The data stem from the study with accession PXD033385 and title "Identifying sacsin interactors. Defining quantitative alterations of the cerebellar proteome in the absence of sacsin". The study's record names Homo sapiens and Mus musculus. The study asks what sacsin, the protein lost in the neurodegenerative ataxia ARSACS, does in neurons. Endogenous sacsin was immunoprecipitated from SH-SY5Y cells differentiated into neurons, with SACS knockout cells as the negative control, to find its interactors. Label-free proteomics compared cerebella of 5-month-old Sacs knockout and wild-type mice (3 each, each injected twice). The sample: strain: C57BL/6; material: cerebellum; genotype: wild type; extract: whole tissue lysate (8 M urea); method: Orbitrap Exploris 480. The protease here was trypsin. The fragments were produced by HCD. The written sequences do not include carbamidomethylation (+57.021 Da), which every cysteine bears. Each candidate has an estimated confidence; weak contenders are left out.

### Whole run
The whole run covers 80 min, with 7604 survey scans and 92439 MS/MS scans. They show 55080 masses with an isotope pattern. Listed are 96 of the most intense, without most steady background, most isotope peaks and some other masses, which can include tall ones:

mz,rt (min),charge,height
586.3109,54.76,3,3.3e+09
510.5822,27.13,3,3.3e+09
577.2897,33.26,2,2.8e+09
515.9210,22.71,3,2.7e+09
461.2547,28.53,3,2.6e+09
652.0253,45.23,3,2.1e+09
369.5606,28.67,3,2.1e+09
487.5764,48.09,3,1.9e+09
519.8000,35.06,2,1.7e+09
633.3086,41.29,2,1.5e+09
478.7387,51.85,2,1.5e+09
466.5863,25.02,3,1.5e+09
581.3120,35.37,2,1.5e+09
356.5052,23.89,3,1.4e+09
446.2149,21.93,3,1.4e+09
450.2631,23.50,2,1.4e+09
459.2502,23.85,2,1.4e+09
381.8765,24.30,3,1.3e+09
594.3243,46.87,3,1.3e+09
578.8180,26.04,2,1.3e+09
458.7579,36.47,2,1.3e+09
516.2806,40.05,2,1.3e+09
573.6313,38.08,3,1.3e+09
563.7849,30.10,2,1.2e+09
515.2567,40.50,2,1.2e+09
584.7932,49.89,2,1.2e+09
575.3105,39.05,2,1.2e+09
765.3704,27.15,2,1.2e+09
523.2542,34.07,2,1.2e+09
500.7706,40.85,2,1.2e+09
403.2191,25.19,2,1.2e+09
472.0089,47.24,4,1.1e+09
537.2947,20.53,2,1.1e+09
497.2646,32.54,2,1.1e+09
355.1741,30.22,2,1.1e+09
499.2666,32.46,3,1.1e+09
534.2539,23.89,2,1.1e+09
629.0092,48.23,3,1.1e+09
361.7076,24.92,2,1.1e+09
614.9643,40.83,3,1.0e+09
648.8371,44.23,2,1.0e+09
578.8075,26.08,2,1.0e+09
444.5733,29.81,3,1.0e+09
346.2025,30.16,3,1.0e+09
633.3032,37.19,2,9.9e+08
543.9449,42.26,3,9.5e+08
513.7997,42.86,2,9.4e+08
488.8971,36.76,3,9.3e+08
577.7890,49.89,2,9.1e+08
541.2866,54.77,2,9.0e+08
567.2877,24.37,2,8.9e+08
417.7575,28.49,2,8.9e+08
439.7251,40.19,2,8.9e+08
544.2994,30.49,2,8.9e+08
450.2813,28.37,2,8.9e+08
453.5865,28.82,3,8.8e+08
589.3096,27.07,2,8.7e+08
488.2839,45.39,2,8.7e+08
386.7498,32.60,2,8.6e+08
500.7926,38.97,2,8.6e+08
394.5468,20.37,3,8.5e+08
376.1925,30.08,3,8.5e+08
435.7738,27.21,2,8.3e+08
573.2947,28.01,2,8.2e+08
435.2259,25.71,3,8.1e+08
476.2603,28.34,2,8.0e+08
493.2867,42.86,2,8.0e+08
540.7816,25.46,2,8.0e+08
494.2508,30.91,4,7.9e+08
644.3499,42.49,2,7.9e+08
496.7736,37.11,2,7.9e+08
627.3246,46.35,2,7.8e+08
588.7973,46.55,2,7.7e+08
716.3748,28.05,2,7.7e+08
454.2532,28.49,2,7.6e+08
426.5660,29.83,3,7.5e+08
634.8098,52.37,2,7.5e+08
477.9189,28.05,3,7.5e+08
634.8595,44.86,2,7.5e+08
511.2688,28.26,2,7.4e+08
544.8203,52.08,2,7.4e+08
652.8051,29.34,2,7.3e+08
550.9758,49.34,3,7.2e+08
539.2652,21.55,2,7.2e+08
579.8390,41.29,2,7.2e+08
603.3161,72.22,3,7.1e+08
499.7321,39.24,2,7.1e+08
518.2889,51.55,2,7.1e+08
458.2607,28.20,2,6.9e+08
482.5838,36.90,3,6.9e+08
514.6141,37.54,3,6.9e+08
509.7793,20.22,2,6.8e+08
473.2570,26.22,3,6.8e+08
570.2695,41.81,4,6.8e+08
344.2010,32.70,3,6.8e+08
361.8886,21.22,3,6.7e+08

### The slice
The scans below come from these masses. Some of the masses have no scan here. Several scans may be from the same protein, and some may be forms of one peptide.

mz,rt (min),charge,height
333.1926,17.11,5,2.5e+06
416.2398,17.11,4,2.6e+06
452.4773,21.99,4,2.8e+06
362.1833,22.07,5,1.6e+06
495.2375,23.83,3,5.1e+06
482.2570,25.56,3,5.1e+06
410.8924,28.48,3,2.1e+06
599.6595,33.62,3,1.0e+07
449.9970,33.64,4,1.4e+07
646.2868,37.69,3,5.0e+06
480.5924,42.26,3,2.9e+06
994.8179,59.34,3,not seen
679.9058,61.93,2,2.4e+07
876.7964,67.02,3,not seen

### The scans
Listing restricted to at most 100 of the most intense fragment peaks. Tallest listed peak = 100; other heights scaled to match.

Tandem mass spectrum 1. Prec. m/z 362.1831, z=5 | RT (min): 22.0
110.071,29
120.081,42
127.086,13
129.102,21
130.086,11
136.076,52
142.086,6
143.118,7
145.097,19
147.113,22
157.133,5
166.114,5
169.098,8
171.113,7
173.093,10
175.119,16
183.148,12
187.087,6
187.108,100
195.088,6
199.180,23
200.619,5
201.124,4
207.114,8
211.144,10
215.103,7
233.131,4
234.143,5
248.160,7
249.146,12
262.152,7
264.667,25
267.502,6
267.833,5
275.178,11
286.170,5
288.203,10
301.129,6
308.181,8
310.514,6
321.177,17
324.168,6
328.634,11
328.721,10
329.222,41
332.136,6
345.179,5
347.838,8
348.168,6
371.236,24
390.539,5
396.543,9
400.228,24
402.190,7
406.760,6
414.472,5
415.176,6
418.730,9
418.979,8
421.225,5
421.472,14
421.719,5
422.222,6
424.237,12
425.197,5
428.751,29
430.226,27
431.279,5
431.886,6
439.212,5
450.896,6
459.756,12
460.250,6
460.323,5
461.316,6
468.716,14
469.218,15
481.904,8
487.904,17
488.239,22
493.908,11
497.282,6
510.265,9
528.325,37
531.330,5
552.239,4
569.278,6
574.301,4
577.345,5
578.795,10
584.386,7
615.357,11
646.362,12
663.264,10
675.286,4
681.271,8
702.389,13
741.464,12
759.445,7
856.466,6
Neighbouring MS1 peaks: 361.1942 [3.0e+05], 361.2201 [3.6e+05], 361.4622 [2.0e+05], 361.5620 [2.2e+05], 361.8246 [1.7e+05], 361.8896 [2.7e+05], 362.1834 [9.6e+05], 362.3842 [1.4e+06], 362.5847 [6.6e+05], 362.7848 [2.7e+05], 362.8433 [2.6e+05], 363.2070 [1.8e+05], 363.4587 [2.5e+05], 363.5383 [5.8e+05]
Ions assigned: 147.113 y1+ +K | 528.325 y4+ +PQR | 264.667 y4++ | 615.357 y5+ +S | 308.181 y5++ | 702.389 y6+ +S | 400.228 y7++ +P | 856.466 y8+ +G | 510.265 y9++ +Y | 578.795 y10++ +H | 431.886 y11+++ +H | 450.896 y12+++ +G | 493.908 y13+++ +E | 129.102 y1-H2O+ | 130.086 y1-NH3+ | 201.124 a2+ | 110.071 imm(H) | 136.076 imm(Y)
Top hit: IDVEGHHYGPSSPQRK 99%

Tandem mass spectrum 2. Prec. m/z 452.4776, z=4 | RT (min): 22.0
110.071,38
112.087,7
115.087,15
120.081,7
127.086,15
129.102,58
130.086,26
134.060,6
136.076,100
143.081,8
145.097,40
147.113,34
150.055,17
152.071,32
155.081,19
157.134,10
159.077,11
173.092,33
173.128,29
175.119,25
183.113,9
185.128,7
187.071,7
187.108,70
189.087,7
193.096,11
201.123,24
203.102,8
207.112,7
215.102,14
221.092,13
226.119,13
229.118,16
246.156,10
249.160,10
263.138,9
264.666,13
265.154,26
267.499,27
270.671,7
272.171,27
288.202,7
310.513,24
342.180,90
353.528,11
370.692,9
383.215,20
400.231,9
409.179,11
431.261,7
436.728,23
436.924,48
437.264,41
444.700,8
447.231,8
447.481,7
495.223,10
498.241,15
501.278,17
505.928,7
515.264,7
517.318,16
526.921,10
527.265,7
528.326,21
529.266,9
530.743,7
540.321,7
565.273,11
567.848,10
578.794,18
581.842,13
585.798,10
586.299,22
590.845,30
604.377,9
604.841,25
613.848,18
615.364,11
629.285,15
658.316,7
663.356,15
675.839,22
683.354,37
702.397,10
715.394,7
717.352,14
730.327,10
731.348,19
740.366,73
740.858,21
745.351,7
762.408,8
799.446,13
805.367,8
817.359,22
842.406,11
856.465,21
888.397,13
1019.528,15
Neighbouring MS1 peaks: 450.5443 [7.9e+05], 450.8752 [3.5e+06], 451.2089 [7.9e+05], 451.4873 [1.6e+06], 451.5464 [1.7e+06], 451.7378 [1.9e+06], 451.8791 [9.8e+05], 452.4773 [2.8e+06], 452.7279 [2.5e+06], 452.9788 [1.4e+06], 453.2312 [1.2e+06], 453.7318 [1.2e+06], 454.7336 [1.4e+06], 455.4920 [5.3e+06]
The same neutral mass as scan 1, in a different charge state and at about the same time. Shared peaks include scan 1's y1+, y4+, y4++, y5+, y6+, y7++, y8+ and y10++.
Ions assigned: 147.113 y1+ +K | 528.326 y4+ +PQR | 264.666 y4++ | 615.364 y5+ +S | 702.397 y6+ +S | 799.446 y7+ +P | 400.231 y7++ | 856.465 y8+ +G | 1019.528 y9+ +Y | 578.794 y10++ +H | 675.839 y12++ +GH | 740.366 y13++ +E | 565.273 y15+++ +DV | 229.118 b2+ +ID | 129.102 y1-H2O+ | 130.086 y1-NH3+ | 731.348 y13-H2O++ | 201.123 a2+ | 110.071 imm(H) | 112.087 imm(R-NH3) | 136.076 imm(Y)
Top hit: IDVEGHHYGPSSPQRK 99%

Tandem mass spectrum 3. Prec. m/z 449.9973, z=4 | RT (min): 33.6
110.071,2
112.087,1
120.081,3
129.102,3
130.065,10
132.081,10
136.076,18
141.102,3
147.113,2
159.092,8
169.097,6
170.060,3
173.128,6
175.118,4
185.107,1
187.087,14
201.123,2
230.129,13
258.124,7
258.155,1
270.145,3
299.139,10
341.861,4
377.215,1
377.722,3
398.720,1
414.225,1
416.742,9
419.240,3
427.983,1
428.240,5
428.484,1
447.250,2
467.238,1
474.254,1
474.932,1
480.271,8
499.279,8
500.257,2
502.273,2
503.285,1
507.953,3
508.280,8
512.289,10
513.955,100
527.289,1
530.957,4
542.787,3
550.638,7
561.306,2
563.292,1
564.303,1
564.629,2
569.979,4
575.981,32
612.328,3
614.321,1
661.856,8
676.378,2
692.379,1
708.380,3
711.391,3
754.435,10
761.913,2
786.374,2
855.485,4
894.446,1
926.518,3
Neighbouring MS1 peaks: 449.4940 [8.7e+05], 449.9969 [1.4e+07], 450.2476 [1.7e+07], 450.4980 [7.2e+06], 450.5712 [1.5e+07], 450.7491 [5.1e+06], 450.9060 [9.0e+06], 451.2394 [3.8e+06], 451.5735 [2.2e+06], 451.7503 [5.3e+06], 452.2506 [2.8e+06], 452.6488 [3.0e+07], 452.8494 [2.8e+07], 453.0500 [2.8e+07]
Ions assigned: 175.118 y1+ +R | 377.215 y3+ +TT | 563.292 y4+ +W | 676.378 y5+ +L | 416.742 y6++ +R | 474.254 y7++ +D | 542.787 y8++ +H | 414.225 y9+++ +R | 447.250 y10+++ +V | 480.271 y11+++ +V | 513.955 y12+++ +T | 575.981 y13+++ +W | 258.124 b2+ +AW | 561.306 b9++ | 258.155 y2-H2O+ | 612.328 y9-NH3++ | 661.856 y10-NH3++ | 711.391 y11-NH3++ | 761.913 y12-NH3++ | 230.129 a2+ | 173.128 TV-CO internal | 201.123 TV internal | 110.071 imm(H) | 112.087 imm(R-NH3) | 159.092 imm(W)
Top hit: AWTVVRHDRLWTTR 99%

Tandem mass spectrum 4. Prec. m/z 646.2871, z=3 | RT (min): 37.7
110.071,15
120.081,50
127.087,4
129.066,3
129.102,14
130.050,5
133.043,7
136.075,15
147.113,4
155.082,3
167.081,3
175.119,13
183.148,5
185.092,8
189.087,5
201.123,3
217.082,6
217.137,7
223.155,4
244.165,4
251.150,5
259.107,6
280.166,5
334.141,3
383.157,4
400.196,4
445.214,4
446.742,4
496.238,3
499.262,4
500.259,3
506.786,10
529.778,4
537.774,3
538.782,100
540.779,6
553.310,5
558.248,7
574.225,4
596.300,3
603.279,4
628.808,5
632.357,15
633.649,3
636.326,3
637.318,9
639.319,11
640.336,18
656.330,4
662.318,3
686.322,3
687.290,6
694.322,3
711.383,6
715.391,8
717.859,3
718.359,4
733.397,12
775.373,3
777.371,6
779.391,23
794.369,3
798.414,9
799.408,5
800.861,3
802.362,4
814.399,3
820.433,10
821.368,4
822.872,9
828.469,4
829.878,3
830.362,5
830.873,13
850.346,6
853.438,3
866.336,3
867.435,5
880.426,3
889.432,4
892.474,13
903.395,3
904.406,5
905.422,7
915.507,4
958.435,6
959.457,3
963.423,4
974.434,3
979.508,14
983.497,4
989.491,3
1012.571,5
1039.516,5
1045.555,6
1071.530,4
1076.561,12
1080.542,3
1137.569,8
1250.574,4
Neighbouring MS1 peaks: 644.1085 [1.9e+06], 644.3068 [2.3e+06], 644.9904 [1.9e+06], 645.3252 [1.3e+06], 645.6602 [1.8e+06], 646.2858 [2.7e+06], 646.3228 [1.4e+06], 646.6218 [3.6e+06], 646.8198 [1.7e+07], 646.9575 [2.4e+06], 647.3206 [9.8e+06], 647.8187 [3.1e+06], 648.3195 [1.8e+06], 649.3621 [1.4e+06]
Ions assigned: 147.113 y1+ +K | 553.310 y4+ +SYR | 640.336 y5+ +S | 814.399 y7+ +SS | 974.434 y8+ +C | 1250.574 y10+ +YL | 694.322 y11++ +H | 802.362 y13++ +SE | 830.873 y14++ +G | 904.406 y15++ +F | 130.050 b1+ +[Acetyl]-S | 334.141 b3+ +FG | 850.346 b7+ | 963.423 b8+ +L | 129.102 y1-H2O+ | 259.107 b2-H2O+ | 110.071 imm(H) | 120.081 imm(F) | 133.043 imm(C(cam)) | 136.075 imm(Y)
Top hit: [Acetyl]-SFGSEHYLCSSSSYRK 99%
Looks chimeric with: TDPSIM[Oxidation]GGMIVR, 2+, precursor 646.82. Ions: 175.119 y1+ | 217.082 b2+ | 632.357 y6+ | 779.391 y7+ | 892.474 y8+ | 979.508 y9+ | 1076.561 y10+

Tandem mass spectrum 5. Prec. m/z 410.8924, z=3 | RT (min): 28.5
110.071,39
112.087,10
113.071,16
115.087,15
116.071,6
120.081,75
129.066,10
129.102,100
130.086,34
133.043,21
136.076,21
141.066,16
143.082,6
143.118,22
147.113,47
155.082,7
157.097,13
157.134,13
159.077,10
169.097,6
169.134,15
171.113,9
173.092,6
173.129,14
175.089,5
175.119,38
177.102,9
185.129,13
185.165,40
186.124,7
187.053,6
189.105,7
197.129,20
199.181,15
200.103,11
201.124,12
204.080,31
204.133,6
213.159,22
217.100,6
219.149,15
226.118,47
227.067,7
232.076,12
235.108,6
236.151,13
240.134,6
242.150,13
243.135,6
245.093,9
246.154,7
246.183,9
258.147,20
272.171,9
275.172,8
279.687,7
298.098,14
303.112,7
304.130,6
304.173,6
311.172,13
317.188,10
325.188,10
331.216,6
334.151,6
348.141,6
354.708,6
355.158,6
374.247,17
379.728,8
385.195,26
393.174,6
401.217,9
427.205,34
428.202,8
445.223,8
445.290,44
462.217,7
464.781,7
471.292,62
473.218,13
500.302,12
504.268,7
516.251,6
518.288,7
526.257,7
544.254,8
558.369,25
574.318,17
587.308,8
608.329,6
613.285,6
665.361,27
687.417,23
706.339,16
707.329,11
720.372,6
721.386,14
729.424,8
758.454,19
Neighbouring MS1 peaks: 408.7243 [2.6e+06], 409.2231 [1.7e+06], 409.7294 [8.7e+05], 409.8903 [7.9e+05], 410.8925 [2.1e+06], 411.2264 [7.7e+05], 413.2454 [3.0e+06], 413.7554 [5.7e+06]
Ions assigned: 147.113 y1+ +K | 374.247 y3+ +AR | 445.290 y4+ +A | 558.369 y5+ +L | 279.687 y5++ | 687.417 y6+ +E | 758.454 y7+ +A | 379.728 y7++ | 464.781 y9++ +GL | 500.302 y10++ +A | 232.076 b2+ +CA | 303.112 b3+ +A | 473.218 b5+ +GL | 544.254 b6+ +A | 129.102 y1-H2O+ | 130.086 y1-NH3+ | 133.043 a1+ | 204.080 a2+ | 445.223 a5+ | 200.103 AAG internal | 242.150 AGL internal | 112.087 imm(R-NH3)
Top hit: CAAGLAELAARK 99%

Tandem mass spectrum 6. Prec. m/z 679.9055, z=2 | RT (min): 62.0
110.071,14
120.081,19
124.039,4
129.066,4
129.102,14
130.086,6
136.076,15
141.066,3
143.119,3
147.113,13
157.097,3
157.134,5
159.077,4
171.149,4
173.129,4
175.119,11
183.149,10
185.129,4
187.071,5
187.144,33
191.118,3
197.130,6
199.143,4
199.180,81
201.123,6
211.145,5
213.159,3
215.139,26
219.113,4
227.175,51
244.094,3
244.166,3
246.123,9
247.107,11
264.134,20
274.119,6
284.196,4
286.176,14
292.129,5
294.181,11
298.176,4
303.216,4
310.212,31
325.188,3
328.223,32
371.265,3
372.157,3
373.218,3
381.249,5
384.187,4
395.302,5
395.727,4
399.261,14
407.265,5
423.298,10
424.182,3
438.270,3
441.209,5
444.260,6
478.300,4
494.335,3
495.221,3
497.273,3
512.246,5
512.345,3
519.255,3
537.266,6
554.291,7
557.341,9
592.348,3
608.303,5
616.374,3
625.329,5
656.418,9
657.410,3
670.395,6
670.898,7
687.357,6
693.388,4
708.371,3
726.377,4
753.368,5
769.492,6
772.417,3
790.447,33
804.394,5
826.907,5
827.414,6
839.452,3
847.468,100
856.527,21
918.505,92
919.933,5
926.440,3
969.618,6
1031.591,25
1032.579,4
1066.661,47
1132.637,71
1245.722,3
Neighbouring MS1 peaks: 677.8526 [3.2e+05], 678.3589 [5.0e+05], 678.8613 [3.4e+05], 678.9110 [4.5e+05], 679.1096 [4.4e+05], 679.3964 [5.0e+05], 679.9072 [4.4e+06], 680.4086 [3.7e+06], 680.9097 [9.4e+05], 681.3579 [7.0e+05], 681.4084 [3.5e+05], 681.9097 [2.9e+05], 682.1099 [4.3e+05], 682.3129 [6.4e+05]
Ions assigned: 147.113 y1+ +K | 294.181 y2+ +F | 407.265 y3+ +I | 478.300 y4+ +A | 592.348 y5+ +N | 693.388 y6+ +T | 790.447 y7+ +P | 395.727 y7++ | 847.468 y8+ +G | 918.505 y9+ +A | 1031.591 y10+ +L | 1132.637 y11+ +T | 1245.722 y12+ +I | 227.175 b2+ +II | 328.223 b3+ +T | 512.345 b5+ +LA | 129.102 y1-H2O+ | 130.086 y1-NH3+ | 310.212 b3-H2O+ | 423.298 b4-H2O+ | 494.335 b5-H2O+ | 199.180 a2+ | 670.898 prec-H2O++ | 129.066 AG internal | 157.134 LA-CO internal | 185.129 LA internal | 187.144 IT-CO internal | 197.130 IT-H2O internal | 215.139 IT internal | 286.176 TLA internal | 384.187 PTNA internal | 399.261 ITLA internal | 497.273 PTNAI internal | 120.081 imm(F)
Top hit: IITLAGPTNAIFK 99%

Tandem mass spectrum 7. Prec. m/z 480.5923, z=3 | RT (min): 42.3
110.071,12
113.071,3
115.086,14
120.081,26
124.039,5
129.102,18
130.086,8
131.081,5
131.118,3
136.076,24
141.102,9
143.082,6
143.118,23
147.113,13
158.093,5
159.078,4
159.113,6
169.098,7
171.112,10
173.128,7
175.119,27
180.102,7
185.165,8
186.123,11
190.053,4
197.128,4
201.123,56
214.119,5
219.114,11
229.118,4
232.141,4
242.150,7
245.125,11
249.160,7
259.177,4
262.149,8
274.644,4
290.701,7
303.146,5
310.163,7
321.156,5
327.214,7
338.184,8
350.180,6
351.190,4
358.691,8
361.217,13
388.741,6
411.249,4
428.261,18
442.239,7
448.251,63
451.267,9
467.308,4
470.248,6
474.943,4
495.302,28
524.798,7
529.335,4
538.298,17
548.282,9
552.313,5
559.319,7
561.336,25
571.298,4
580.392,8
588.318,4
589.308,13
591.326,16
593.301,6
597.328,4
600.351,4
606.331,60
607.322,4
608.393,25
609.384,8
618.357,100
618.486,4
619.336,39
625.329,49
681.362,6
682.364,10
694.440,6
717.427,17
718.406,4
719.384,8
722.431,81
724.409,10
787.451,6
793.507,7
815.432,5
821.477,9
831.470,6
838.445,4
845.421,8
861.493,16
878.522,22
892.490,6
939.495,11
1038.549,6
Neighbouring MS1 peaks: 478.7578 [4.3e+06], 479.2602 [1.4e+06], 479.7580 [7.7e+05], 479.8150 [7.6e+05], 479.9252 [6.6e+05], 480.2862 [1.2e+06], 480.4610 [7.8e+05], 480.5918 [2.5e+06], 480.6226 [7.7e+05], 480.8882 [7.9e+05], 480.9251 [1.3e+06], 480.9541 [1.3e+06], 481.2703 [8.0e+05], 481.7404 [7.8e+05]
Ions assigned: 175.119 y1+ +R | 338.184 y2+ +Y | 451.267 y3+ +L | 538.298 y4+ +S | 625.329 y5+ +S | 892.490 y8+ +APV | 524.798 y9++ +R | 606.331 y10++ +Y | 229.118 b2+ +DL | 548.282 b4+ +YR | 274.644 b4++ | 310.163 b5++ +A | 358.691 b6++ +P | 815.432 b7+ +V | 158.093 y1-NH3+ | 321.156 y2-NH3+ | 607.322 y5-H2O+ | 597.328 y10-H2O++ | 350.180 b6-NH3++ | 201.123 a2+ | 787.451 a7+ | 136.076 imm(Y)
Top hit: DLYRAPVSSLYR 99%

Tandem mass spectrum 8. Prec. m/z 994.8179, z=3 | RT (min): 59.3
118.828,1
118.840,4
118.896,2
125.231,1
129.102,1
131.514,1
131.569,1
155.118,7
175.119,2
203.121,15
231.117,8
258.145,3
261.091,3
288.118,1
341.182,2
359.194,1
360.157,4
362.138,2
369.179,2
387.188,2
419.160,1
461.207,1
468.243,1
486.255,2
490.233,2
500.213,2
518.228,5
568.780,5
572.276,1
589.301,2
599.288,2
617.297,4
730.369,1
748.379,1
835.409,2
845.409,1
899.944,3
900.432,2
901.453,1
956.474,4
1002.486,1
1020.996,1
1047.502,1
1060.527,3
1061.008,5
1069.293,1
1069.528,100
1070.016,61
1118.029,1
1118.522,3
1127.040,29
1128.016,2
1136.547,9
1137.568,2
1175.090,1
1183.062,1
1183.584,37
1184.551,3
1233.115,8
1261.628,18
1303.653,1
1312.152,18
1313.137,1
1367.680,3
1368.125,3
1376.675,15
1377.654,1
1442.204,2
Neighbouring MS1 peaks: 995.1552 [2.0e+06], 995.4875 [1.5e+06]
Ions assigned: 175.119 y1+ +R | 748.379 y7+ | 835.409 y8+ +S | 1136.547 y11+ +PGF | 568.780 y11++ | 899.944 y16++ | 956.474 y17++ +I | 1020.996 y18++ +E | 1069.528 y19++ +P | 1127.040 y20++ +D | 1183.584 y21++ +I | 1233.115 y22++ +V | 1261.628 y23++ +G | 1312.152 y24++ +T | 1376.675 y25++ +E | 1442.204 y26++ +M | 231.117 b2+ +VM | 360.157 b3+ +E | 461.207 b4+ +T | 518.228 b5+ +G | 617.297 b6+ +V | 845.409 b8+ +ID | 1060.527 y19-H2O++ | 1061.008 y19-NH3++ | 1367.680 y25-H2O++ | 500.213 b5-H2O+ | 599.288 b6-H2O+ | 203.121 a2+ | 490.233 a5+ | 589.301 a6+ | 258.145 TGV internal | 261.091 ME internal | 288.118 ETG internal | 362.138 MET internal | 387.188 ETGV internal | 419.160 METG internal | 468.243 PEIQ internal
Top hit: VMETGVIDPEIQRYNTPGFSGCLSGVR 99%

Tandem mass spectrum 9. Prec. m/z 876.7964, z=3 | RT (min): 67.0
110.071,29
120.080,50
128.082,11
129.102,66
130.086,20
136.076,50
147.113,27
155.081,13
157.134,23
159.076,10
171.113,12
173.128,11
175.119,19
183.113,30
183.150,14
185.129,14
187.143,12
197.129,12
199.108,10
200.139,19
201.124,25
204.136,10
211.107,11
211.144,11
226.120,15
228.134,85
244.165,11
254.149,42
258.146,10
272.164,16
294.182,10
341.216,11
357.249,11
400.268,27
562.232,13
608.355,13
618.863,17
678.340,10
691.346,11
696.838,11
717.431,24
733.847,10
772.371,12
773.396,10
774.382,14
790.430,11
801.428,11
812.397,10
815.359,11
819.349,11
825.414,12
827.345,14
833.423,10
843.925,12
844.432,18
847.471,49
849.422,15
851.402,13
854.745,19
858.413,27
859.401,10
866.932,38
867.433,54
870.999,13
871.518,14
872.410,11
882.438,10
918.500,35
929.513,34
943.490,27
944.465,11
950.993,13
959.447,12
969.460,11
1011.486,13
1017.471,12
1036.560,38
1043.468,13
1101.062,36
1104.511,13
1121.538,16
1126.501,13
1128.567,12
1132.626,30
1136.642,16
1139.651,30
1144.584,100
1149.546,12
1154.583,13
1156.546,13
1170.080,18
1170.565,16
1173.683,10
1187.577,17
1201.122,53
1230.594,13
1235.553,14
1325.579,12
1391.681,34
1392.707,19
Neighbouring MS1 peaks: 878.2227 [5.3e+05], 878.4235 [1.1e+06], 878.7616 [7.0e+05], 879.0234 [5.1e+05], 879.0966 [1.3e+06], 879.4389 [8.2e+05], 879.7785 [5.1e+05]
Relative to scan 6, the neutral mass is about 1269.57 Da heavier. Recurring here: that scan's y1+, y2+, y8+, y9+ and y11+.
Ions assigned: 147.113 y1+ +K | 294.182 y2+ +F | 204.136 y3++ +I | 847.471 y8+ | 918.500 y9+ +A | 1132.626 y11+ +TL | 870.999 y16++ | 1036.560 y19++ +GNC | 1101.062 y20++ +E | 1144.584 y21++ +S | 1201.122 y22++ +I | 228.134 b2+ +IN | 341.216 b3+ +I | 129.102 y1-H2O+ | 130.086 y1-NH3+ | 211.107 b2-NH3+ | 200.139 a2+ | 226.120 AGP internal | 120.080 imm(F)
Top hit: INISEGNCPERIITLAGPTNAIFK 90%

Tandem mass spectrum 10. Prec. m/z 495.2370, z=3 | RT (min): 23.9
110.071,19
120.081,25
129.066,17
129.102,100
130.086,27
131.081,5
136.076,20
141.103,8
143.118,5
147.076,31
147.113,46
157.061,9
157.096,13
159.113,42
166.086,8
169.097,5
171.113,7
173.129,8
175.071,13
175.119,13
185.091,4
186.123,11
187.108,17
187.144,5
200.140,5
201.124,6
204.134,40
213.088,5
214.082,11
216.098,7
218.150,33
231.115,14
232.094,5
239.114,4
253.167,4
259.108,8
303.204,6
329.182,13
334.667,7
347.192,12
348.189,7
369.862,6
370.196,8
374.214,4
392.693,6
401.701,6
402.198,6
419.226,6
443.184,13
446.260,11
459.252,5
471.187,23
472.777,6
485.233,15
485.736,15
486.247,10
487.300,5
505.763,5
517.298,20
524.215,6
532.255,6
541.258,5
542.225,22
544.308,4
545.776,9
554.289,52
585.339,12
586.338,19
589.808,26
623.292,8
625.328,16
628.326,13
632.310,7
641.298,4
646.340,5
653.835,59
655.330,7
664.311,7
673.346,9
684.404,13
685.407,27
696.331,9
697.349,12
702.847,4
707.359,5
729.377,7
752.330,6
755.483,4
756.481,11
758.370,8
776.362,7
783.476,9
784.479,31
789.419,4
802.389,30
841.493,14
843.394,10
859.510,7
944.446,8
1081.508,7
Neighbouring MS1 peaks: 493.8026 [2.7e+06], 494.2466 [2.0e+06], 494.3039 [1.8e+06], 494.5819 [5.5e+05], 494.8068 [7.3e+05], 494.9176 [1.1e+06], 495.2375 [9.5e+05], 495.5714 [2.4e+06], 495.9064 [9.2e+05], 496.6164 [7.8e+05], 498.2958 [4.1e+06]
Ions assigned: 147.113 y1+ +K | 348.189 y3+ +NS | 419.226 y4+ +A | 696.331 y7+ +GGY | 843.394 y8+ +F | 944.446 y9+ +T | 1081.508 y10+ +H | 541.258 y10++ | 664.311 y12++ +VM[Oxidation] | 157.096 b2+ +GV | 641.298 b6+ | 130.086 y1-NH3+ | 166.086 y3-NH3++ | 402.198 y4-NH3+ | 532.255 y10-H2O++ | 632.310 y12-CH4SO++ | 623.292 b6-H2O+ | 129.102 a2+ | 110.071 imm(H) | 120.081 imm(F) | 136.076 imm(Y)
Top hit: GVVM[Oxidation]HTFGGYANSK 99%

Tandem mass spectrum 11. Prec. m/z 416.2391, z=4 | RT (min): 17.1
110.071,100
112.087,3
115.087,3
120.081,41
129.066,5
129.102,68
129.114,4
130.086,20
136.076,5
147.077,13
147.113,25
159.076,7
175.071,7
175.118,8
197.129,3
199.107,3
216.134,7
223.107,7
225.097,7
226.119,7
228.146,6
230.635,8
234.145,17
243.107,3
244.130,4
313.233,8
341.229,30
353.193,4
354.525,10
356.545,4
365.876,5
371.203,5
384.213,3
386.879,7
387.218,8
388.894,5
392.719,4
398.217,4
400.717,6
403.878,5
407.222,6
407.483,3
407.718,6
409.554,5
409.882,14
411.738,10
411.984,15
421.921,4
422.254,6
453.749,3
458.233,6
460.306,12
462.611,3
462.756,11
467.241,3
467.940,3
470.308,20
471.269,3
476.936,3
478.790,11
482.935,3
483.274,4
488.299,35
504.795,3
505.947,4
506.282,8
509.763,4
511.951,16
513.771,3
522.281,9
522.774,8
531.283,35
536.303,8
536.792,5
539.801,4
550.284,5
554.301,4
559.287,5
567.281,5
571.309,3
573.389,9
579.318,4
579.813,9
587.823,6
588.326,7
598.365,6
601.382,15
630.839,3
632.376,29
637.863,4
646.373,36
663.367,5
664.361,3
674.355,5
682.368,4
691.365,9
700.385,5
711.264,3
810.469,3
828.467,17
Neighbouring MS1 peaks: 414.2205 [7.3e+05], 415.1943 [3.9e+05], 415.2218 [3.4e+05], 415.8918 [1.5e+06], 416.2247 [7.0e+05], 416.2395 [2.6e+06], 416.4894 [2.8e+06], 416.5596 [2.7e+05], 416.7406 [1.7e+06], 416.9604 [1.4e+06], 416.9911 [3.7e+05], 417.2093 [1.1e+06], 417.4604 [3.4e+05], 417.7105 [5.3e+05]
Ions assigned: 147.113 y1+ +K | 234.145 y2+ +S | 371.203 y3+ +H | 462.756 y8++ | 531.283 y9++ +H | 354.525 y9+++ | 587.823 y10++ +L | 228.146 b2+ +RA | 341.229 b3+ +L | 488.299 b4+ +F | 601.382 b5+ +L | 504.795 b8++ +HNR | 365.876 b9+++ +S | 646.373 b11++ +PV | 476.936 b12+++ +H | 505.947 b13+++ +S | 129.102 y1-H2O+ | 130.086 y1-NH3+ | 216.134 y2-H2O+ | 353.193 y3-H2O+ | 453.749 y8-H2O++ | 522.281 y9-H2O++ | 522.774 y9-NH3++ | 579.318 y10-NH3++ | 471.269 b4-NH3+ | 539.801 b9-NH3++ | 588.326 b10-NH3++ | 637.863 b11-NH3++ | 129.114 a1+ | 313.233 a3+ | 460.306 a4+ | 573.389 a5+ | 411.738 prec-H2O++++ | 411.984 prec-NH3++++ | 197.129 PV internal | 225.097 HS internal | 398.217 FLH internal | 110.071 imm(H) | 112.087 imm(R-NH3) | 120.081 imm(F)
Top hit: RALFLHNRSPVHSK 99%

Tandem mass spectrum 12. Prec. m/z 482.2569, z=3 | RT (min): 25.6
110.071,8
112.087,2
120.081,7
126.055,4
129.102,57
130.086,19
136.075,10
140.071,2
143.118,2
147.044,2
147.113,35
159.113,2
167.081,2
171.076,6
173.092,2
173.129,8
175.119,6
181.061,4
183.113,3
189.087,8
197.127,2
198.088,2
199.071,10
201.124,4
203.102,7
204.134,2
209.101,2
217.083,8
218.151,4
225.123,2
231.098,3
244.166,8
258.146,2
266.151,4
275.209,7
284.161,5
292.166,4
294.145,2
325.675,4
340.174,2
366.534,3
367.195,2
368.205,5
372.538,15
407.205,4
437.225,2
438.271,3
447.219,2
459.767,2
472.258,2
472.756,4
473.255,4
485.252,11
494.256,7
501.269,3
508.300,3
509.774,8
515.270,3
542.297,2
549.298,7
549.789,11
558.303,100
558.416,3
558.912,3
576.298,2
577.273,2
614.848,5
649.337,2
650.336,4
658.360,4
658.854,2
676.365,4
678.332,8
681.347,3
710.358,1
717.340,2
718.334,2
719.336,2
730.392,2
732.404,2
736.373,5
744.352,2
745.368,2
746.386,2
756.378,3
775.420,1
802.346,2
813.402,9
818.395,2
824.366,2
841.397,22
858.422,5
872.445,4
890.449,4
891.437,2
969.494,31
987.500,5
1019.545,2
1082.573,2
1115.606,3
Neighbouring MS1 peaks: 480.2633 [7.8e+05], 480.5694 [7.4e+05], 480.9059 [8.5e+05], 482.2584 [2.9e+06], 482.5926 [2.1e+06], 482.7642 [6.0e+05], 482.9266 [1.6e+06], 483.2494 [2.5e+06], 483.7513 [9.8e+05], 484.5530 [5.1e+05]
Ions assigned: 147.113 y1+ +K | 275.209 y2+ +K | 438.271 y3+ +Y | 509.774 y7++ | 1115.606 y8+ +P | 558.303 y8++ | 372.538 y8+++ | 614.848 y9++ +I | 658.360 y10++ +S | 217.083 b2+ +ES | 129.102 y1-H2O+ | 130.086 y1-NH3+ | 501.269 y7-NH3++ | 549.789 y8-NH3++ | 199.071 b2-H2O+ | 340.174 b6-H2O++ | 577.273 b9-NH3++ | 189.087 a2+ | 368.205 PNR internal | 515.270 PNRF internal | 678.332 PNRFY internal | 841.397 PNRFYY internal | 112.087 imm(R-NH3) | 120.081 imm(F) | 136.075 imm(Y)
Top hit: ESIPNRFYYKK 99%

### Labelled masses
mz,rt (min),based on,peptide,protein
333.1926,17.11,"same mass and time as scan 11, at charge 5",RALFLHNRSPVHSK,Itgav
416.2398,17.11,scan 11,RALFLHNRSPVHSK,Itgav
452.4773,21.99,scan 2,IDVEGHHYGPSSPQRK,Enpp6
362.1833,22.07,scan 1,IDVEGHHYGPSSPQRK,Enpp6
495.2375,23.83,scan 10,GVVM[Oxidation]HTFGGYANSK,Wdr82
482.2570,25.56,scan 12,ESIPNRFYYKK,Enpp6
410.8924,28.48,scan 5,CAAGLAELAARK,Gps1
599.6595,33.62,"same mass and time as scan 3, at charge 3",AWTVVRHDRLWTTR,Cntnap1
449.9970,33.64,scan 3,AWTVVRHDRLWTTR,Cntnap1
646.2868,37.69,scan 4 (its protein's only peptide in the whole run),[Acetyl]-SFGSEHYLCSSSSYRK,INA (rests on one peptide)
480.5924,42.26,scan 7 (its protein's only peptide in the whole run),DLYRAPVSSLYR,PCDHGC3 (rests on one peptide)
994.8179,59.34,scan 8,VMETGVIDPEIQRYNTPGFSGCLSGVR,Cntnap1
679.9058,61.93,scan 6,IITLAGPTNAIFK,Pcbp2
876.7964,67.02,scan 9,INISEGNCPERIITLAGPTNAIFK,Pcbp2

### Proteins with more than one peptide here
- Scans 1, 2 and 12: 2 peptides of Glycerophosphocholine cholinephosphodiesterase ENPP6 (Enpp6, Q8BGN3). These scans cover residues 192-207 and 302-312 of its 440 residues.
- Scans 3 and 8: 2 peptides of Contactin-associated protein 1 (Cntnap1, O54991). These scans cover residues 623-636 and 1189-1215 of its 1385 residues.
- Scans 6 and 9: 2 peptides of Poly(rC)-binding protein 2 (Pcbp2, Q61990). These scans cover residues 47-70 of its 362 residues.